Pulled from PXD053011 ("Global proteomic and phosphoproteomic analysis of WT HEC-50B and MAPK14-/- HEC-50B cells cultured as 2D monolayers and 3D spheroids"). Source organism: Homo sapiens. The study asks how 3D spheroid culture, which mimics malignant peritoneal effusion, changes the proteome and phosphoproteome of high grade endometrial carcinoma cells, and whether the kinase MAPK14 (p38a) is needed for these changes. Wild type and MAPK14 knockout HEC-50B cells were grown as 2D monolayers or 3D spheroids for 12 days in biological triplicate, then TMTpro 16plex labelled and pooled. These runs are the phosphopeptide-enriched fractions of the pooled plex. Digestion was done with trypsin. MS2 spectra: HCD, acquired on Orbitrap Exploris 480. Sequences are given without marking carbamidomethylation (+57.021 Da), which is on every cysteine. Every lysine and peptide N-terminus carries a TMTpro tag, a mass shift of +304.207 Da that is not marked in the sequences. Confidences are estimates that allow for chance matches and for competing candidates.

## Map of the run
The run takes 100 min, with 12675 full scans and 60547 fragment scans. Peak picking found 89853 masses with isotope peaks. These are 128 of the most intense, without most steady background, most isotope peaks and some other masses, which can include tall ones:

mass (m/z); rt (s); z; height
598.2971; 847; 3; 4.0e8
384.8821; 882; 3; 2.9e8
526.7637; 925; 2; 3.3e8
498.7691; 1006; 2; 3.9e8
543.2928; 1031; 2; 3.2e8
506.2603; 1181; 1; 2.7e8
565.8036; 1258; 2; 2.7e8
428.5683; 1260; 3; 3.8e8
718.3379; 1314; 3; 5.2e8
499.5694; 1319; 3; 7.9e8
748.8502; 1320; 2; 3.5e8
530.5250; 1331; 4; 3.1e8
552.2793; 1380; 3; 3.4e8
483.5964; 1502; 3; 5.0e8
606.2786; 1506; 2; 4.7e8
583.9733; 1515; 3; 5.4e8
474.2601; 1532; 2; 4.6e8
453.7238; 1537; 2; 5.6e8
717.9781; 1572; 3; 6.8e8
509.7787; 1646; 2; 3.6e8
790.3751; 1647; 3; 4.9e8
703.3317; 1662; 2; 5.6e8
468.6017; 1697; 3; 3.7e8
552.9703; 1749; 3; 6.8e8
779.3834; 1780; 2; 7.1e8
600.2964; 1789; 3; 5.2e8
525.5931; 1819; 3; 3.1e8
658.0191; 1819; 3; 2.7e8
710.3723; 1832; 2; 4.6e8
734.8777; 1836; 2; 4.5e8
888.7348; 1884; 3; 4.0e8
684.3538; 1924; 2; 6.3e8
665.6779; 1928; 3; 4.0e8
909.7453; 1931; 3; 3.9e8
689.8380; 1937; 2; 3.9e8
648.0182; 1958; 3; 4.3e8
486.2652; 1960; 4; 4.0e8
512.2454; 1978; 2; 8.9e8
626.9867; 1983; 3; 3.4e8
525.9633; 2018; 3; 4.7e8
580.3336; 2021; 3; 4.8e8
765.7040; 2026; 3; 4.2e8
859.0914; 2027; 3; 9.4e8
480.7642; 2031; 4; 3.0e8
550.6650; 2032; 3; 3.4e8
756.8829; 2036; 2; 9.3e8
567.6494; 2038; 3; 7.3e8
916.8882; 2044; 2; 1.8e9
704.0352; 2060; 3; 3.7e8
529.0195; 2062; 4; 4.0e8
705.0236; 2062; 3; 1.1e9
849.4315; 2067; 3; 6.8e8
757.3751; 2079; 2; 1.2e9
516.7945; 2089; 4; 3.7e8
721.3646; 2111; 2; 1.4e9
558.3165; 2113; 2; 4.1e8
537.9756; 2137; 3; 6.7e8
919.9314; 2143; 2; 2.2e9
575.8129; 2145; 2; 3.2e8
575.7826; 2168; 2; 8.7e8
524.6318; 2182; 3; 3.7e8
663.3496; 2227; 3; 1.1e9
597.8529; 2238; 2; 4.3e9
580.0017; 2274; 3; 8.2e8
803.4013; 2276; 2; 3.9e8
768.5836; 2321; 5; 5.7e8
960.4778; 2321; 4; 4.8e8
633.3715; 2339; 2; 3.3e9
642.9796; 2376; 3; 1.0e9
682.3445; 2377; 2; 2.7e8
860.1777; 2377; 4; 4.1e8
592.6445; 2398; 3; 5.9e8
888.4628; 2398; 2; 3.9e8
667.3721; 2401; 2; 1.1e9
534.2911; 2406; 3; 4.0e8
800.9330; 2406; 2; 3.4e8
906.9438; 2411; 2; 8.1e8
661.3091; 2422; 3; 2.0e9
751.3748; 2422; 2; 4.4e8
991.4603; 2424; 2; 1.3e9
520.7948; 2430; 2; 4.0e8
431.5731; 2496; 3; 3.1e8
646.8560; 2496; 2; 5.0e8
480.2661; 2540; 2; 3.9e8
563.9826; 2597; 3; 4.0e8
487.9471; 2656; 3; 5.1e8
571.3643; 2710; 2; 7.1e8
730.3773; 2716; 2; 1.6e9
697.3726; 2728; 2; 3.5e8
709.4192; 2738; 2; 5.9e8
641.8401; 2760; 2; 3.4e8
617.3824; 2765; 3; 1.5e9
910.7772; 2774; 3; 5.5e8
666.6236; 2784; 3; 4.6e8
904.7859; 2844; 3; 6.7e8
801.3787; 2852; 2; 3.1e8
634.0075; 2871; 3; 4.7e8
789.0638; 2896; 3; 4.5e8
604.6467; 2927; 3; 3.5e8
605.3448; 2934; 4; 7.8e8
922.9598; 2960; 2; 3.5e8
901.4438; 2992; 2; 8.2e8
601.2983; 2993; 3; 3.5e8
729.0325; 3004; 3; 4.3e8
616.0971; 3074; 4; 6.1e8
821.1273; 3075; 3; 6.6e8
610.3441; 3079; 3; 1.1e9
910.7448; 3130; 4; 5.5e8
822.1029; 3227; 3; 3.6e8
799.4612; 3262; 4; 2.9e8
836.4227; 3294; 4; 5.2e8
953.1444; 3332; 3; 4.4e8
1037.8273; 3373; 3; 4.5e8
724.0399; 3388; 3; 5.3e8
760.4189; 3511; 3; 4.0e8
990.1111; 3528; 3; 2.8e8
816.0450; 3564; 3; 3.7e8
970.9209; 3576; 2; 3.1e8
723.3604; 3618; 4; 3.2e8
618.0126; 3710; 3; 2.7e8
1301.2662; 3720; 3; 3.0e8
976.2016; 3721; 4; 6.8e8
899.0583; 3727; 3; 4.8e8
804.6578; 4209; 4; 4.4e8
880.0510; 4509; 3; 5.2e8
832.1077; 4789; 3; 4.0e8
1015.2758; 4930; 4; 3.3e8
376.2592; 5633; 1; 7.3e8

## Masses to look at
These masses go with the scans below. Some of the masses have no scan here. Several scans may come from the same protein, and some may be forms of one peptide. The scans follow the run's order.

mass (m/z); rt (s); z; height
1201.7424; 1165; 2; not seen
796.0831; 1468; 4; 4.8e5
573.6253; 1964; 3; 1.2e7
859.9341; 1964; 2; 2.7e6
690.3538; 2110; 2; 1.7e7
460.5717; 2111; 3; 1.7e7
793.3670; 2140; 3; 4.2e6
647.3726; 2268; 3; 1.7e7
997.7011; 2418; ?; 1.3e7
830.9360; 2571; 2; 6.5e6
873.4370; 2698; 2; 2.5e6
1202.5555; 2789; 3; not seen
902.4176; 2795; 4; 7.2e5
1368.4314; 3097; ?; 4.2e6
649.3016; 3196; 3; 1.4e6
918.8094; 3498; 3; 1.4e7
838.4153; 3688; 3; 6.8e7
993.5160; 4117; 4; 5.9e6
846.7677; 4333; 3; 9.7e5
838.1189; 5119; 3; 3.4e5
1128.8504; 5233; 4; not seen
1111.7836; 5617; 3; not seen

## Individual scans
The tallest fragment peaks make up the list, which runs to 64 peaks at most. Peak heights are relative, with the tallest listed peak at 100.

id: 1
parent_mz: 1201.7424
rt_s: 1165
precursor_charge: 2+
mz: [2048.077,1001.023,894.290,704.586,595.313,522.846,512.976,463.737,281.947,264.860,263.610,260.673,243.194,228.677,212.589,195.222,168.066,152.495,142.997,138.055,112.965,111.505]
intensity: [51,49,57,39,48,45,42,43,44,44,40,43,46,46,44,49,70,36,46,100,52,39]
Peaks accounted for: none made
Peptide candidates: unassigned

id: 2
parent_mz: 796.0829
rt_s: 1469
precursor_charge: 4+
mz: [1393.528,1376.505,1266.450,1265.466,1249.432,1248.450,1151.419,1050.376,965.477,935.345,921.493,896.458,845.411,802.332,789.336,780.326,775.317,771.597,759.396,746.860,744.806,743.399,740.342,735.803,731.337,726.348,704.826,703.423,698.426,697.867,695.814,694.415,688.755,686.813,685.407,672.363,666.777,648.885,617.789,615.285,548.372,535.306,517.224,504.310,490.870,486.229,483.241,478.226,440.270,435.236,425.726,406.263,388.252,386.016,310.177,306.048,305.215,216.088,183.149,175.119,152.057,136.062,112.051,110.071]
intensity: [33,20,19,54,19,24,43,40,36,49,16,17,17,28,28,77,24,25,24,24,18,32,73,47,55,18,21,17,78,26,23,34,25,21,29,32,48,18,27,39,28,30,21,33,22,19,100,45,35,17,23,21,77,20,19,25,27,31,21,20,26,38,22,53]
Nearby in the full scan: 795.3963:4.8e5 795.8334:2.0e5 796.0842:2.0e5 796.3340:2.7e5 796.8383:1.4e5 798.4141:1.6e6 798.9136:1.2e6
Peaks accounted for: y1 (175.119) | y4 (478.226) | y5 (615.285) | y6 (775.317) | y7 (935.345) | y8 (1050.376) | y9 (1151.419) | y10 (1265.466) | y11 (1393.528) | y13²⁺ (802.332) | b1 (406.263) | b2 (535.306) | b3 (672.363) | b4 (759.396) | b5 (896.458) | b9²⁺ (666.777) | b12²⁺ (789.336) | y10-NH3 (1248.450) | y11-NH3 (1376.505) | y11-NH3²⁺ (688.755) | b6-H3PO4 (965.477) | b6-H3PO4²⁺ (483.241) | b9-H3PO4²⁺ (617.789) | b11-H3PO4²⁺ (704.826) | b11-H2O²⁺ (744.806) | b12-H3PO4²⁺ (740.342) | b12-H2O²⁺ (780.326) | b14-H3PO4²⁺ (845.411) | imm H (110.071) | whole tag (305.215)
Peptide candidates:
1. TEHSHS(+79.97)PGDSSAPIQNTDCCHSSER as its M+1 isotope | 99%

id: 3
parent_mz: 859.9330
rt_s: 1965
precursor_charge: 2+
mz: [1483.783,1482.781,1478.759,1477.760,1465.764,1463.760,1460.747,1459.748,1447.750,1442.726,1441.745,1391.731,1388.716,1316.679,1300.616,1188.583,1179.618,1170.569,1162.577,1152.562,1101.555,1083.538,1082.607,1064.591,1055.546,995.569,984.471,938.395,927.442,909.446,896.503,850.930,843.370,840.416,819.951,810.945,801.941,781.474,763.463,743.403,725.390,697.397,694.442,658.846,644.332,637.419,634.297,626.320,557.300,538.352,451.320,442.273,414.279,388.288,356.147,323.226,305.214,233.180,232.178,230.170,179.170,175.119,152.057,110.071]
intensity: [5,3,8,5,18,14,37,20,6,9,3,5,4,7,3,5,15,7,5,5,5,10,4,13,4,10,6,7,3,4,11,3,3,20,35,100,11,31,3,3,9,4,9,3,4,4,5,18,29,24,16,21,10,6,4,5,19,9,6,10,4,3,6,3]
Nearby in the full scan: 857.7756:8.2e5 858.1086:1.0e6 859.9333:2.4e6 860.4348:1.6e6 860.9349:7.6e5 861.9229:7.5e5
Peaks accounted for: y1 (451.320) | y2 (538.352) | y3 (637.419) | y4 (694.442) | y5 (781.474) | y6 (896.503) | y7 (995.569) | y8 (1162.577) | b1 (442.273) | b2 (557.300) | b5 (938.395) | y5-H2O (763.463) | y8-H3PO4 (1064.591) | y9-H3PO4 (1179.618) | b3-H3PO4 (626.320) | b4-H3PO4 (725.390) | b5-H3PO4 (840.416) | b6-H3PO4 (927.442) | b7-H3PO4 (984.471) | b8-H3PO4 (1083.538) | b9-H3PO4 (1170.569) | a1 (414.279) | precursor-H3PO4²⁺ (810.945) | precursor-H2O²⁺ (850.930) | imm H (110.071) | whole tag (305.214)
Peptide candidates:
1. HDS(+79.97)VDSGVSK | 99%

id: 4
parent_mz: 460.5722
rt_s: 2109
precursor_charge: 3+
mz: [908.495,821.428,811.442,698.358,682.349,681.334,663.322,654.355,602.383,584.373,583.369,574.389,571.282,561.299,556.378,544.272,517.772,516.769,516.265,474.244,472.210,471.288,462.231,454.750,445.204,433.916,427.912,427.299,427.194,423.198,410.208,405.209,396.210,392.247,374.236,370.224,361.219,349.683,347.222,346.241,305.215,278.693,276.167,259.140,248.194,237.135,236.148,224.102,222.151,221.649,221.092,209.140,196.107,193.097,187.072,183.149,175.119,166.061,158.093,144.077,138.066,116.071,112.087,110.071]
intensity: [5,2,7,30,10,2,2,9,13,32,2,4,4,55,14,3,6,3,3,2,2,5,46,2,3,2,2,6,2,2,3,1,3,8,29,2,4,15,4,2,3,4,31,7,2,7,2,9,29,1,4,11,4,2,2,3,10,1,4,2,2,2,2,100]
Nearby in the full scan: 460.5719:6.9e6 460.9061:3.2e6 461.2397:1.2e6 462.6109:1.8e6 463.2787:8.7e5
Peaks accounted for: y1 (175.119) | y2 (276.167) | y3 (405.209) | y4 (462.231) | y5 (561.299) | y6 (698.358) | y6²⁺ (349.683) | y7 (811.442) | y8 (908.495) | y8²⁺ (454.750) | b1 (472.210) | b3 (682.349) | b4²⁺ (410.208) | y1-NH3 (158.093) | y2-NH3 (259.140) | y4-NH3 (445.204) | y5-NH3 (544.272) | y6-NH3 (681.334) | b2-H3PO4 (471.288) | b3-H3PO4 (584.373) | b4-H3PO4²⁺ (361.219) | a3 (654.355) | precursor-H3PO4³⁺ (427.912) | int. GE (187.072) | int. HV-CO (209.140) | int. HV (237.135) | int. HVGE (423.198) | imm H (110.071) | imm R-NH3 (112.087) | whole tag (305.215)
Peptide candidates:
1. S(+79.97)PLHVGETR | 99%

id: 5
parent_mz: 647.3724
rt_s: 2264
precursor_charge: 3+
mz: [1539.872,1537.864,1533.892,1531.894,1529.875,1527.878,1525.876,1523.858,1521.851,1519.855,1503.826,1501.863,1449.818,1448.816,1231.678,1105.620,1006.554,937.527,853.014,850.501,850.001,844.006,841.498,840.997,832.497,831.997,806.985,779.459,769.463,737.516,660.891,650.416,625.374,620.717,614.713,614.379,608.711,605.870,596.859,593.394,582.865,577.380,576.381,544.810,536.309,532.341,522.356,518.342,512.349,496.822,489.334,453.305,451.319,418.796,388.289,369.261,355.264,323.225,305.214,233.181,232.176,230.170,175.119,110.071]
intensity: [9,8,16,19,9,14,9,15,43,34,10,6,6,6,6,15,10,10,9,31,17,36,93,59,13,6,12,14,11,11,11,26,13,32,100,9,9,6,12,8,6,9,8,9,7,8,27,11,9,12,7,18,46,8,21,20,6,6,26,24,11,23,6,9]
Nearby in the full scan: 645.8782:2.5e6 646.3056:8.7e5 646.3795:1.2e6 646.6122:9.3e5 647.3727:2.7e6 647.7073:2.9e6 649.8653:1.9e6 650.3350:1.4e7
Peaks accounted for: y1 (451.319) | y2 (522.356) | y3 (593.394) | y4 (650.416) | y5 (779.459) | y6 (850.501) | y7 (937.527) | b1 (737.516) | b1²⁺ (369.261) | b2²⁺ (418.796) | y8-H3PO4 (1006.554) | y9-H3PO4 (1105.620) | b3-H3PO4²⁺ (453.305) | b4-H3PO4²⁺ (496.822) | b5-H3PO4²⁺ (532.341) | b6-H3PO4²⁺ (596.859) | b7-H3PO4²⁺ (625.374) | b8-H3PO4²⁺ (660.891) | precursor-H3PO4³⁺ (614.713) | whole tag (305.214)
Peptide candidates:
1. KVS(+79.97)SAEGAAK | 98%

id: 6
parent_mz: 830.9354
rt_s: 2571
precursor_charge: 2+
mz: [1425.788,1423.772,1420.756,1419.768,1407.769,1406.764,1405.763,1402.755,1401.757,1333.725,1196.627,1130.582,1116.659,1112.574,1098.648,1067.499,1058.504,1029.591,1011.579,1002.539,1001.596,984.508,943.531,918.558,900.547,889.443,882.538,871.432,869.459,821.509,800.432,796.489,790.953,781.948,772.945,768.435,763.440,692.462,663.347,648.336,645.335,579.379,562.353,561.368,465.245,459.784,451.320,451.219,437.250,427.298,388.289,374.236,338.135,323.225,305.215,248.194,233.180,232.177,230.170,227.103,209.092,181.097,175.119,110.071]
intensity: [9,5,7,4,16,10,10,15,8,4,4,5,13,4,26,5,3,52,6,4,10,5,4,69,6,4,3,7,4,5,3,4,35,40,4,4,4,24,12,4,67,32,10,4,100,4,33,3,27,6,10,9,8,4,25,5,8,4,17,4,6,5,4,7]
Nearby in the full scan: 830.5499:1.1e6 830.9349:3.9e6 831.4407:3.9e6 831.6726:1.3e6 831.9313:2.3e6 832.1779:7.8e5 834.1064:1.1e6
Peaks accounted for: y1 (451.320) | y2 (579.379) | y3 (692.462) | y4 (821.509) | y5 (918.558) | y5²⁺ (459.784) | y7 (1196.627) | b1 (465.245) | y2-H2O (561.368) | y2-NH3 (562.353) | y5-H2O (900.547) | y6-H3PO4 (1001.596) | y7-H3PO4 (1098.648) | b3-H3PO4 (645.335) | b5-H3PO4 (871.432) | b6-H3PO4 (984.508) | b7-H3PO4 (1112.574) | a1 (437.250) | precursor-H3PO4²⁺ (781.948) | int. PE-H2O (209.092) | int. PE (227.103) | whole tag (305.215)
Peptide candidates:
1. CPT(+79.97)PEIQK | 99%

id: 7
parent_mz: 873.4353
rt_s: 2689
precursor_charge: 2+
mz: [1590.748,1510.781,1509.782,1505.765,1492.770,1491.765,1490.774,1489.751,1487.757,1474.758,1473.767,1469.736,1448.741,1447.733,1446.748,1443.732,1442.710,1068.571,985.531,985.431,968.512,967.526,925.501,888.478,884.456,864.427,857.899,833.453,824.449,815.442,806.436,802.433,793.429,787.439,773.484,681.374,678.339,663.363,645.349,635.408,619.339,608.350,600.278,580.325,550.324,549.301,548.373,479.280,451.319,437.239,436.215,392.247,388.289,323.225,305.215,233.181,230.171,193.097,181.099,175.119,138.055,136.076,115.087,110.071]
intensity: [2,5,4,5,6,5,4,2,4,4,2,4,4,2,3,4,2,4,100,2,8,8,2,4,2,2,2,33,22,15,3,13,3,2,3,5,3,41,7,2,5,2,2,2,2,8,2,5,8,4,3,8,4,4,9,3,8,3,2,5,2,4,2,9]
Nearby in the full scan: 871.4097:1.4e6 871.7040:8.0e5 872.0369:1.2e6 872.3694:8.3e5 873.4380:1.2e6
Peaks accounted for: y1 (175.119) | y4 (436.215) | y5 (549.301) | y6 (678.339) | y8 (888.478) | y9 (985.531) | b1 (392.247) | b2 (479.280) | b3 (580.325) | y9-H2O (967.526) | y9-NH3 (968.512) | y10-H3PO4 (1068.571) | b4-H3PO4 (663.363) | b12-H3PO4 (1473.767) | precursor-H3PO4²⁺ (824.449) | precursor-H2O²⁺ (864.427) | int. PPIE (437.239) | int. PPIEI (550.324) | whole tag (305.215) | b12-H3PO4 isotope (1474.758)
Peptide candidates:
1. SSTT(+79.97)PPIEISSSR | 99%

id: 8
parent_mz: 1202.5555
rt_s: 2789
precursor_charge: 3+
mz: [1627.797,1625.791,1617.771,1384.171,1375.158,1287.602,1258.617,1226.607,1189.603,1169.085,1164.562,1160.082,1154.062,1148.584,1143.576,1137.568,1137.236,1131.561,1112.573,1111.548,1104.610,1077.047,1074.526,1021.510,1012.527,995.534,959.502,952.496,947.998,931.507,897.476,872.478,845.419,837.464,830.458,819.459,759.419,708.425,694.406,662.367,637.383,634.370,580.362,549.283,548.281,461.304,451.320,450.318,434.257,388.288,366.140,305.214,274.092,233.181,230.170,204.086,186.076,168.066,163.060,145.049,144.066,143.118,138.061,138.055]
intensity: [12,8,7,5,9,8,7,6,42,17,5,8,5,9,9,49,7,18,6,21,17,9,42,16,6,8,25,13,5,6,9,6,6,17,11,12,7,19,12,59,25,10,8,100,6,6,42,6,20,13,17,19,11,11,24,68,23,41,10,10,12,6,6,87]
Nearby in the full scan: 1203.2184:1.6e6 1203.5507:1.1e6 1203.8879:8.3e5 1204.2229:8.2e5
Peaks accounted for: y1 (451.320) | y2 (580.362) | y3 (637.383) | y4 (708.425) | y5 (837.464) | y6 (952.496) | b1 (434.257) | b2 (549.283) | b3 (662.367) | b4 (759.419) | b5 (830.458) | b6 (959.502) | y5-H2O (819.459) | y7-H3PO4 (1021.510) | y9-H3PO4 (1189.603) | y14-H3PO4²⁺ (1074.526) | a3 (634.370) | a6 (931.507) | whole tag (305.214)
Peptide candidates:
1. EDLPAENGETKTEES(+79.97)PAS(+79.97)DEAGEK | 80%
2. EDLPAENGETKT(+79.97)EESPAS(+79.97)DEAGEK | 10%
The peaks do not settle the modification site.

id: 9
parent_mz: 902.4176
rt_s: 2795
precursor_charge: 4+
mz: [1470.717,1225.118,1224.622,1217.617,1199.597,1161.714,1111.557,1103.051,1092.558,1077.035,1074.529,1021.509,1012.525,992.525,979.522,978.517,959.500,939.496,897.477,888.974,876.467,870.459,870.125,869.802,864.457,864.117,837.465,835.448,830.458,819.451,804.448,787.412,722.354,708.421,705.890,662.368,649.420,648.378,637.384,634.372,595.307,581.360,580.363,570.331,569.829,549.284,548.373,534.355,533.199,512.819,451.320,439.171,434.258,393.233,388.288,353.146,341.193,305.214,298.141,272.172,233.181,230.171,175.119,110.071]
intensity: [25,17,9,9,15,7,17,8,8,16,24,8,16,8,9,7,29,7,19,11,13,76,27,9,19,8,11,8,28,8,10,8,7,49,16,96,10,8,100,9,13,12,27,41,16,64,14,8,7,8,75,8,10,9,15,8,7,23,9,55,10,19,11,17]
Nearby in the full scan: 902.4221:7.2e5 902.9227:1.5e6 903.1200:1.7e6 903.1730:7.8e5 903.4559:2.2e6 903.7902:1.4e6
Peaks accounted for: y1 (451.320) | y2 (580.363) | y3 (637.384) | y4 (708.421) | y5 (837.465) | b1 (434.258) | b2 (549.284) | b3 (662.368) | b5 (830.458) | b6 (959.500) | y5-H2O (819.451) | y7-H3PO4 (1021.509) | y8-H3PO4 (1092.558) | y9-H3PO4²⁺ (595.307) | y14-H3PO4²⁺ (1074.529) | a3 (634.372) | int. PAE (298.141) | int. TK (534.355) | whole tag (305.214)
Peptide candidates:
1. EDLPAENGETKTEES(+79.97)PAS(+79.97)DEAGEK as its M+1 isotope | 80%
2. EDLPAENGETKT(+79.97)EESPAS(+79.97)DEAGEK as its M+1 isotope | 10%
3. EDLPAEN(+0.98)GET(+79.97)KT(+79.97)EESPASDEAGEK | 5%

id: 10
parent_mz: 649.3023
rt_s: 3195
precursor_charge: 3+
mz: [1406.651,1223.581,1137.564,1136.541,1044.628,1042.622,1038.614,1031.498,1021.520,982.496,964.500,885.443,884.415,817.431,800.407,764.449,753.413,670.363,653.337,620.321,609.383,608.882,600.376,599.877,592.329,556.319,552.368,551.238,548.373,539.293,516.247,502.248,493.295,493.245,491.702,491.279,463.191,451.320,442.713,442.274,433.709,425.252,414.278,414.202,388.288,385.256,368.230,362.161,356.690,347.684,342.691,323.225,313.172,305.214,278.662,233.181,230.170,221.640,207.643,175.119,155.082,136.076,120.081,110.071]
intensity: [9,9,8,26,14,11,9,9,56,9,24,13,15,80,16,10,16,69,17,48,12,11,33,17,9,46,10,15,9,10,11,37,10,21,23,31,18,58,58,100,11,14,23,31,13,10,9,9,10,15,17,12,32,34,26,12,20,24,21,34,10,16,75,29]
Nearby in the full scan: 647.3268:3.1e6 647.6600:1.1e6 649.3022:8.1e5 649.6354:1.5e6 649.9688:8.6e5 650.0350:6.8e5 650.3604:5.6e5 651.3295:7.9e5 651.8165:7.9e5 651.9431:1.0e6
Peaks accounted for: y1 (175.119) | y3 (385.256) | y6 (670.363) | y7 (817.431) | y8 (964.500) | y9 (1021.520) | y10 (1136.541) | y11 (1223.581) | b1 (442.274) | b1²⁺ (221.640) | b2 (556.319) | b2²⁺ (278.662) | b3²⁺ (362.161) | b5²⁺ (463.191) | b6²⁺ (491.702) | y3-NH3 (368.230) | y4-NH3 (425.252) | y6-NH3 (653.337) | y7-NH3 (800.407) | b2-NH3 (539.293) | b3-H3PO4²⁺ (313.172) | b4-H3PO4²⁺ (356.690) | b5-H3PO4²⁺ (414.202) | b6-H3PO4 (884.415) | b6-H3PO4²⁺ (442.713) | b7-H3PO4²⁺ (516.247) | b10-H3PO4 (1406.651) | a1 (414.278) | int. GP (155.082) | imm H (110.071) | imm F (120.081) | whole tag (305.214)
Peptide candidates:
1. HNS(+79.97)SDGFFNNGPLR | 99%

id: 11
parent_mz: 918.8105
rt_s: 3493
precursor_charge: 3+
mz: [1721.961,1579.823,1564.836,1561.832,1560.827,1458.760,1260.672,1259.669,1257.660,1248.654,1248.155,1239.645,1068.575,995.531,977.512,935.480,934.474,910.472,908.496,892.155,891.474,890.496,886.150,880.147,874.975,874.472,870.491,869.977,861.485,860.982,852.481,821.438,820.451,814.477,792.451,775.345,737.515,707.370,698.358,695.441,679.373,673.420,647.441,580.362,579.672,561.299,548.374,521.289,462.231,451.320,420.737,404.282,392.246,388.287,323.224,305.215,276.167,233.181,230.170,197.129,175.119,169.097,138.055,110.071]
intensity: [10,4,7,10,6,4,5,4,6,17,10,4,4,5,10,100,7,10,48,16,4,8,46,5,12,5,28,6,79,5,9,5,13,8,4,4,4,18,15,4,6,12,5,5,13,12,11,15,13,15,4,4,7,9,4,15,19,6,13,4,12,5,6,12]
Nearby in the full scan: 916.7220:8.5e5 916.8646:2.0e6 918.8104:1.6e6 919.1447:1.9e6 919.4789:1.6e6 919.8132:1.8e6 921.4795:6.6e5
Against scan 4, the neutral mass is about 1374.71 Da heavier. Recurring here: that scan's y1, y2, y4, y5, y6 and y8.
Peaks accounted for: y1 (175.119) | y2 (276.167) | y4 (462.231) | y5 (561.299) | y6 (698.358) | y8 (908.496) | y13²⁺ (910.472) | b1 (392.246) | b2 (521.289) | b3 (707.370) | b4 (820.451) | b5 (935.480) | y8-NH3 (891.474) | y9-H3PO4 (977.512) | y13-H3PO4 (1721.961) | y13-H3PO4²⁺ (861.485) | y16-H3PO4²⁺ (1068.575) | b10-H3PO4²⁺ (874.975) | a3 (679.373) | precursor-H3PO4³⁺ (886.150) | imm H (110.071) | whole tag (305.215)
Peptide candidates:
1. SEWLDPSQKS(+79.97)PLHVGETR | 60%
2. SEWLDPS(+79.97)QKSPLHVGETR | 40%
The peaks do not settle the modification site.

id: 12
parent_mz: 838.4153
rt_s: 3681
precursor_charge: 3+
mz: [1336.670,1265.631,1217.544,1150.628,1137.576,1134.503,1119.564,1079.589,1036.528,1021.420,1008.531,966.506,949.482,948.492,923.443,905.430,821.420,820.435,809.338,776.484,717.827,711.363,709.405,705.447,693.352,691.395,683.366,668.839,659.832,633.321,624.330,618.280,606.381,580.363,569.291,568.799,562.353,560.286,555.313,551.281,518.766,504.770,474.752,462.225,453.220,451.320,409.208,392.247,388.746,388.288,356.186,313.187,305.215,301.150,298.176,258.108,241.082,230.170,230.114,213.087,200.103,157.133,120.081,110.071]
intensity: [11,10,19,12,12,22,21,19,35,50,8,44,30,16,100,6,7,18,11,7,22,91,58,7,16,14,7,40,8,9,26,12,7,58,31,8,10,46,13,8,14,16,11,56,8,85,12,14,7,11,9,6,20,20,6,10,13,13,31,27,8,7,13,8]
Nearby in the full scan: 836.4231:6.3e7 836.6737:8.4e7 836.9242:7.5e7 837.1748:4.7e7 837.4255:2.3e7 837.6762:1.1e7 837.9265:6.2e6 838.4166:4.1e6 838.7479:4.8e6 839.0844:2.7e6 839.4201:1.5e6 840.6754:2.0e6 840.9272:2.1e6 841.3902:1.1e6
Peaks accounted for: y1 (451.320) | y2 (580.363) | y3 (709.405) | y5 (966.506) | y6 (1079.589) | y7 (1150.628) | b1 (392.247) | b2 (555.313) | b4 (809.338) | b6 (1021.420) | b7 (1134.503) | y2-H2O (562.353) | y3-H2O (691.395) | y4-H2O (820.435) | y4-NH3 (821.420) | y5-H2O (948.492) | y5-NH3 (949.482) | y5-H2O²⁺ (474.752) | b3-H3PO4 (624.330) | b4-H3PO4 (711.363) | b6-H3PO4 (923.443) | b7-H3PO4 (1036.528) | b8-H3PO4 (1137.576) | b8-H2O (1217.544) | b9-H3PO4 (1265.631) | b10-H3PO4 (1336.670) | int. QA (200.103) | int. PD (213.087) | int. TQ (230.114) | int. QE (258.108) | int. TQA (301.150) | int. QAI (313.187) | whole tag (305.215)
Peptide candidates:
1. SYS(+79.97)SPDITQAIQEEEK | 55%
2. SYSS(+79.97)PDITQAIQEEEK | 40%
The peaks do not settle the modification site.

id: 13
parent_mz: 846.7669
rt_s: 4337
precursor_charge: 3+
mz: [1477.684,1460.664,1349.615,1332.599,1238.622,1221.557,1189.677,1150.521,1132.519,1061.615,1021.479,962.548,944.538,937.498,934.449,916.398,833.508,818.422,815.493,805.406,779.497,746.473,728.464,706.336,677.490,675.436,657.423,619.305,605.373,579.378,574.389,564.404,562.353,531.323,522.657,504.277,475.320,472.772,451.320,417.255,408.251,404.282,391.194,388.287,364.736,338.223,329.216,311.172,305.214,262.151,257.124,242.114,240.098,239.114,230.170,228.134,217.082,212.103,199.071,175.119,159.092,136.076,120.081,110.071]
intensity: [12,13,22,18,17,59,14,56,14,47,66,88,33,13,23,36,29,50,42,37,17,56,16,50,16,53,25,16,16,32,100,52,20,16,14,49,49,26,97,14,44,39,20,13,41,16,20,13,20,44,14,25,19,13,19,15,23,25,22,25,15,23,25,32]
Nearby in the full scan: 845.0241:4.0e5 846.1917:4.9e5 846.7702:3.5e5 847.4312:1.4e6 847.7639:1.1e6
Peaks accounted for: y1 (175.119) | y2 (262.151) | y3 (391.194) | y4 (504.277) | y5 (619.305) | y6 (706.336) | y7 (805.406) | y8 (934.449) | y9 (1021.479) | y10 (1150.521) | y11 (1221.557) | y12 (1349.615) | y13 (1477.684) | b1 (404.282) | b2 (475.320) | b3 (574.389) | b4 (675.436) | b5 (746.473) | b6 (833.508) | b7 (962.548) | b8 (1061.615) | b9 (1189.677) | y10-H2O (1132.519) | y12-NH3 (1332.599) | b4-H2O (657.423) | b5-H2O (728.464) | b6-H2O (815.493) | b7-H2O (944.538) | int. SE-H2O (199.071) | int. SE (217.082) | int. VQ (228.134) | int. QQ (257.124) | whole tag (305.214)
Peptide candidates:
1. VAVTASEVQQAESEVSDIESR | 99%

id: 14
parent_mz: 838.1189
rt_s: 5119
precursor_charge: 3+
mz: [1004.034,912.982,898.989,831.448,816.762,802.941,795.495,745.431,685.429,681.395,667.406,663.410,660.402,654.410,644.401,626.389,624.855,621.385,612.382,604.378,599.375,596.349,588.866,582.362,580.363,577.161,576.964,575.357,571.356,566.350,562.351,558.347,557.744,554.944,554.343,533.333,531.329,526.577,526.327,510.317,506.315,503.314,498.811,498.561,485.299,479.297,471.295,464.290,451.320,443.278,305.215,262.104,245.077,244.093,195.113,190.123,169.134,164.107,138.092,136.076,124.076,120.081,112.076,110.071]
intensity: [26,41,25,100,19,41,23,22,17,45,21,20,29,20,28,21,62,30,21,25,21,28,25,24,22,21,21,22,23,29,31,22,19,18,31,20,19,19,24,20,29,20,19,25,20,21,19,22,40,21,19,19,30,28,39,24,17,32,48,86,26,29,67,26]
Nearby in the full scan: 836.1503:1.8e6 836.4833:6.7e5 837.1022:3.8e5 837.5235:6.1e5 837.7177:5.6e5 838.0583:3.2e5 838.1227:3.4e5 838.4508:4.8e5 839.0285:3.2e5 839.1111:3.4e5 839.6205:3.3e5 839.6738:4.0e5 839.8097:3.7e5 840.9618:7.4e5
Peaks accounted for: y2 (262.104) | b2 (575.357) | b7²⁺ (596.349) | b8²⁺ (624.855) | b9²⁺ (681.395) | b10²⁺ (745.431) | b11²⁺ (802.941) | b12²⁺ (831.448) | b13²⁺ (912.982) | y2-H2O (244.093) | y2-NH3 (245.077) | b15-H2O²⁺ (1004.034) | imm F (120.081) | imm Y (136.076) | whole tag (305.215)
Peptide candidates:
1. RNDFQLIGIQDGYLSLLQD | 99%

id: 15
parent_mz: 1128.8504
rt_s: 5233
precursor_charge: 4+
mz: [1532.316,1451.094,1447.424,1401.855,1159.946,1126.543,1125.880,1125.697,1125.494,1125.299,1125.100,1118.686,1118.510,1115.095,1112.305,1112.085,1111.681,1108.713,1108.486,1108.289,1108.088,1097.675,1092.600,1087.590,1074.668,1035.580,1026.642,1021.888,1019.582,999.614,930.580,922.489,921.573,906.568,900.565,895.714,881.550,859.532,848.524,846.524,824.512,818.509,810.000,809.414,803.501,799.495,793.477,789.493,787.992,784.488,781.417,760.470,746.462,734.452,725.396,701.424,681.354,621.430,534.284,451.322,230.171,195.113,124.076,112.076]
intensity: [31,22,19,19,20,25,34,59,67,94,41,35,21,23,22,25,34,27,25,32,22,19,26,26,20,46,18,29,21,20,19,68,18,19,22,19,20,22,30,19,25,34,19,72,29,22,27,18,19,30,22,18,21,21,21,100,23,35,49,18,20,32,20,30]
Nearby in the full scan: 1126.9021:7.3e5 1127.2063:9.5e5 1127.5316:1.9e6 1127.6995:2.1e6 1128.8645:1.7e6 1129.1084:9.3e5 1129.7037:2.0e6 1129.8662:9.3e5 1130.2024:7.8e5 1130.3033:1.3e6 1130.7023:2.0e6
Peaks accounted for: y1 (451.322) | y3 (621.430) | y5 (793.477) | y7 (1019.582) | y10 (1401.855) | y10²⁺ (701.424) | y17²⁺ (1087.590) | y17³⁺ (725.396) | y25²⁺ (1532.316) | y25³⁺ (1021.888) | b2 (534.284) | b3 (681.354) | b4 (809.414) | b5 (922.489) | b6 (1035.580) | b7 (1092.600) | a4 (781.417)
Peptide candidates:
1. NDFQLIGIQDGYLSLLQDSGEVREDLRLPEGDLGK as its M+1 isotope | 60%
2. NDFQLIGIQ(+0.98)DGYLSLLQDSGEVREDLRLPEGDLGK | 20%
3. NDFQLIGIQDGYLSLLQ(+0.98)DSGEVREDLRLPEGDLGK | 5%
The 1 Da shift has two readings: isotope or deamidation.

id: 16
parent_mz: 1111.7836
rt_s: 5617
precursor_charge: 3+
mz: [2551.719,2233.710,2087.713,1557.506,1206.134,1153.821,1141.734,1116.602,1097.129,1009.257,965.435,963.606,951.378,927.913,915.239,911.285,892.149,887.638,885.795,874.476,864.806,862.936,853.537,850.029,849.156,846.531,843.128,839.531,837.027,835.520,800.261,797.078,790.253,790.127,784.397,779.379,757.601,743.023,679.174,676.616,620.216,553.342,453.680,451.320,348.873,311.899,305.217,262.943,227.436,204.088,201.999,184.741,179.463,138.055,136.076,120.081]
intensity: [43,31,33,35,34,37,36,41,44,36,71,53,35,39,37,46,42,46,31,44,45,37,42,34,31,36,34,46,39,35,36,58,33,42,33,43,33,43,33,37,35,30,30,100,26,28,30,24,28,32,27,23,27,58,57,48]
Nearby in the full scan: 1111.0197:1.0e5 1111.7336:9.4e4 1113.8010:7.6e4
Peaks accounted for: none made
Peptide candidates: unassigned

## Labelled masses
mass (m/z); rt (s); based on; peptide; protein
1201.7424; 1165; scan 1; unassigned; -
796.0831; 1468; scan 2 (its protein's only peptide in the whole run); TEHSHS(+79.97)PGDSSAPIQNTDCCHSSER as its M+1 isotope; RLF (rests on one peptide)
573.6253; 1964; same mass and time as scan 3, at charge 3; HDS(+79.97)VDSGVSK; GPBP1L1
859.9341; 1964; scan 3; HDS(+79.97)VDSGVSK; GPBP1L1
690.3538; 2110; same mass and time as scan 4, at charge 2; S(+79.97)PLHVGETR; TRIM24
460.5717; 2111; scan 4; S(+79.97)PLHVGETR; TRIM24
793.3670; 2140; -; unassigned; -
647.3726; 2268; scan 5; KVS(+79.97)SAEGAAK; HMGN1
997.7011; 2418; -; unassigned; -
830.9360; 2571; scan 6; CPT(+79.97)PEIQK; USP8
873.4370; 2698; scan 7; SSTT(+79.97)PPIEISSSR; GPBP1L1
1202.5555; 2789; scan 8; EDLPAENGETKTEES(+79.97)PAS(+79.97)DEAGEK (site uncertain); HMGN1
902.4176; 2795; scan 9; EDLPAENGETKTEES(+79.97)PAS(+79.97)DEAGEK as its M+1 isotope (modification uncertain); HMGN1
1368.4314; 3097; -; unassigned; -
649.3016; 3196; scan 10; HNS(+79.97)SDGFFNNGPLR; GPBP1L1
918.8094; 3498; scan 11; SEWLDPSQKS(+79.97)PLHVGETR (site uncertain); TRIM24
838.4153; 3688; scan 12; SYS(+79.97)SPDITQAIQEEEK (site uncertain); USP8
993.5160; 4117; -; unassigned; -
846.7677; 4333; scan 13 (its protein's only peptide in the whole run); VAVTASEVQQAESEVSDIESR; MLPH (rests on one peptide)
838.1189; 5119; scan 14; RNDFQLIGIQDGYLSLLQD; EIF5A (or a close relative)
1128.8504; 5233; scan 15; NDFQLIGIQDGYLSLLQDSGEVREDLRLPEGDLGK as its M+1 isotope (uncertain); EIF5A
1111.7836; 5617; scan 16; unassigned; -

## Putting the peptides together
- Scans 3, 7 and 10: 3 peptides of Vasculin-like protein 1 (GPBP1L1, Q9HC44). These scans cover residues 47-60, 74-83 and 298-310 of its 474 residues.
- Scans 4 and 11: 2 peptides of Transcription intermediary factor 1-alpha (TRIM24, O15164). These scans cover residues 802-819 of its 1050 residues.
- Scans 5, 8 and 9: 2 peptides of Non-histone chromosomal protein HMG-14 (HMGN1, P05114). These scans cover residues 5-14 and 72-95 of its 100 residues.
- Scans 6 and 12: 2 peptides of Ubiquitin carboxyl-terminal hydrolase 8 (USP8, P40818). These scans cover residues 575-582 and 716-731 of its 1118 residues.
- Scans 14 and 15: 2 peptides of Eukaryotic translation initiation factor 5A-1 (EIF5A, P63241). These scans cover residues 86-121 of its 154 residues. 1 of the peptides could also come from a close relative.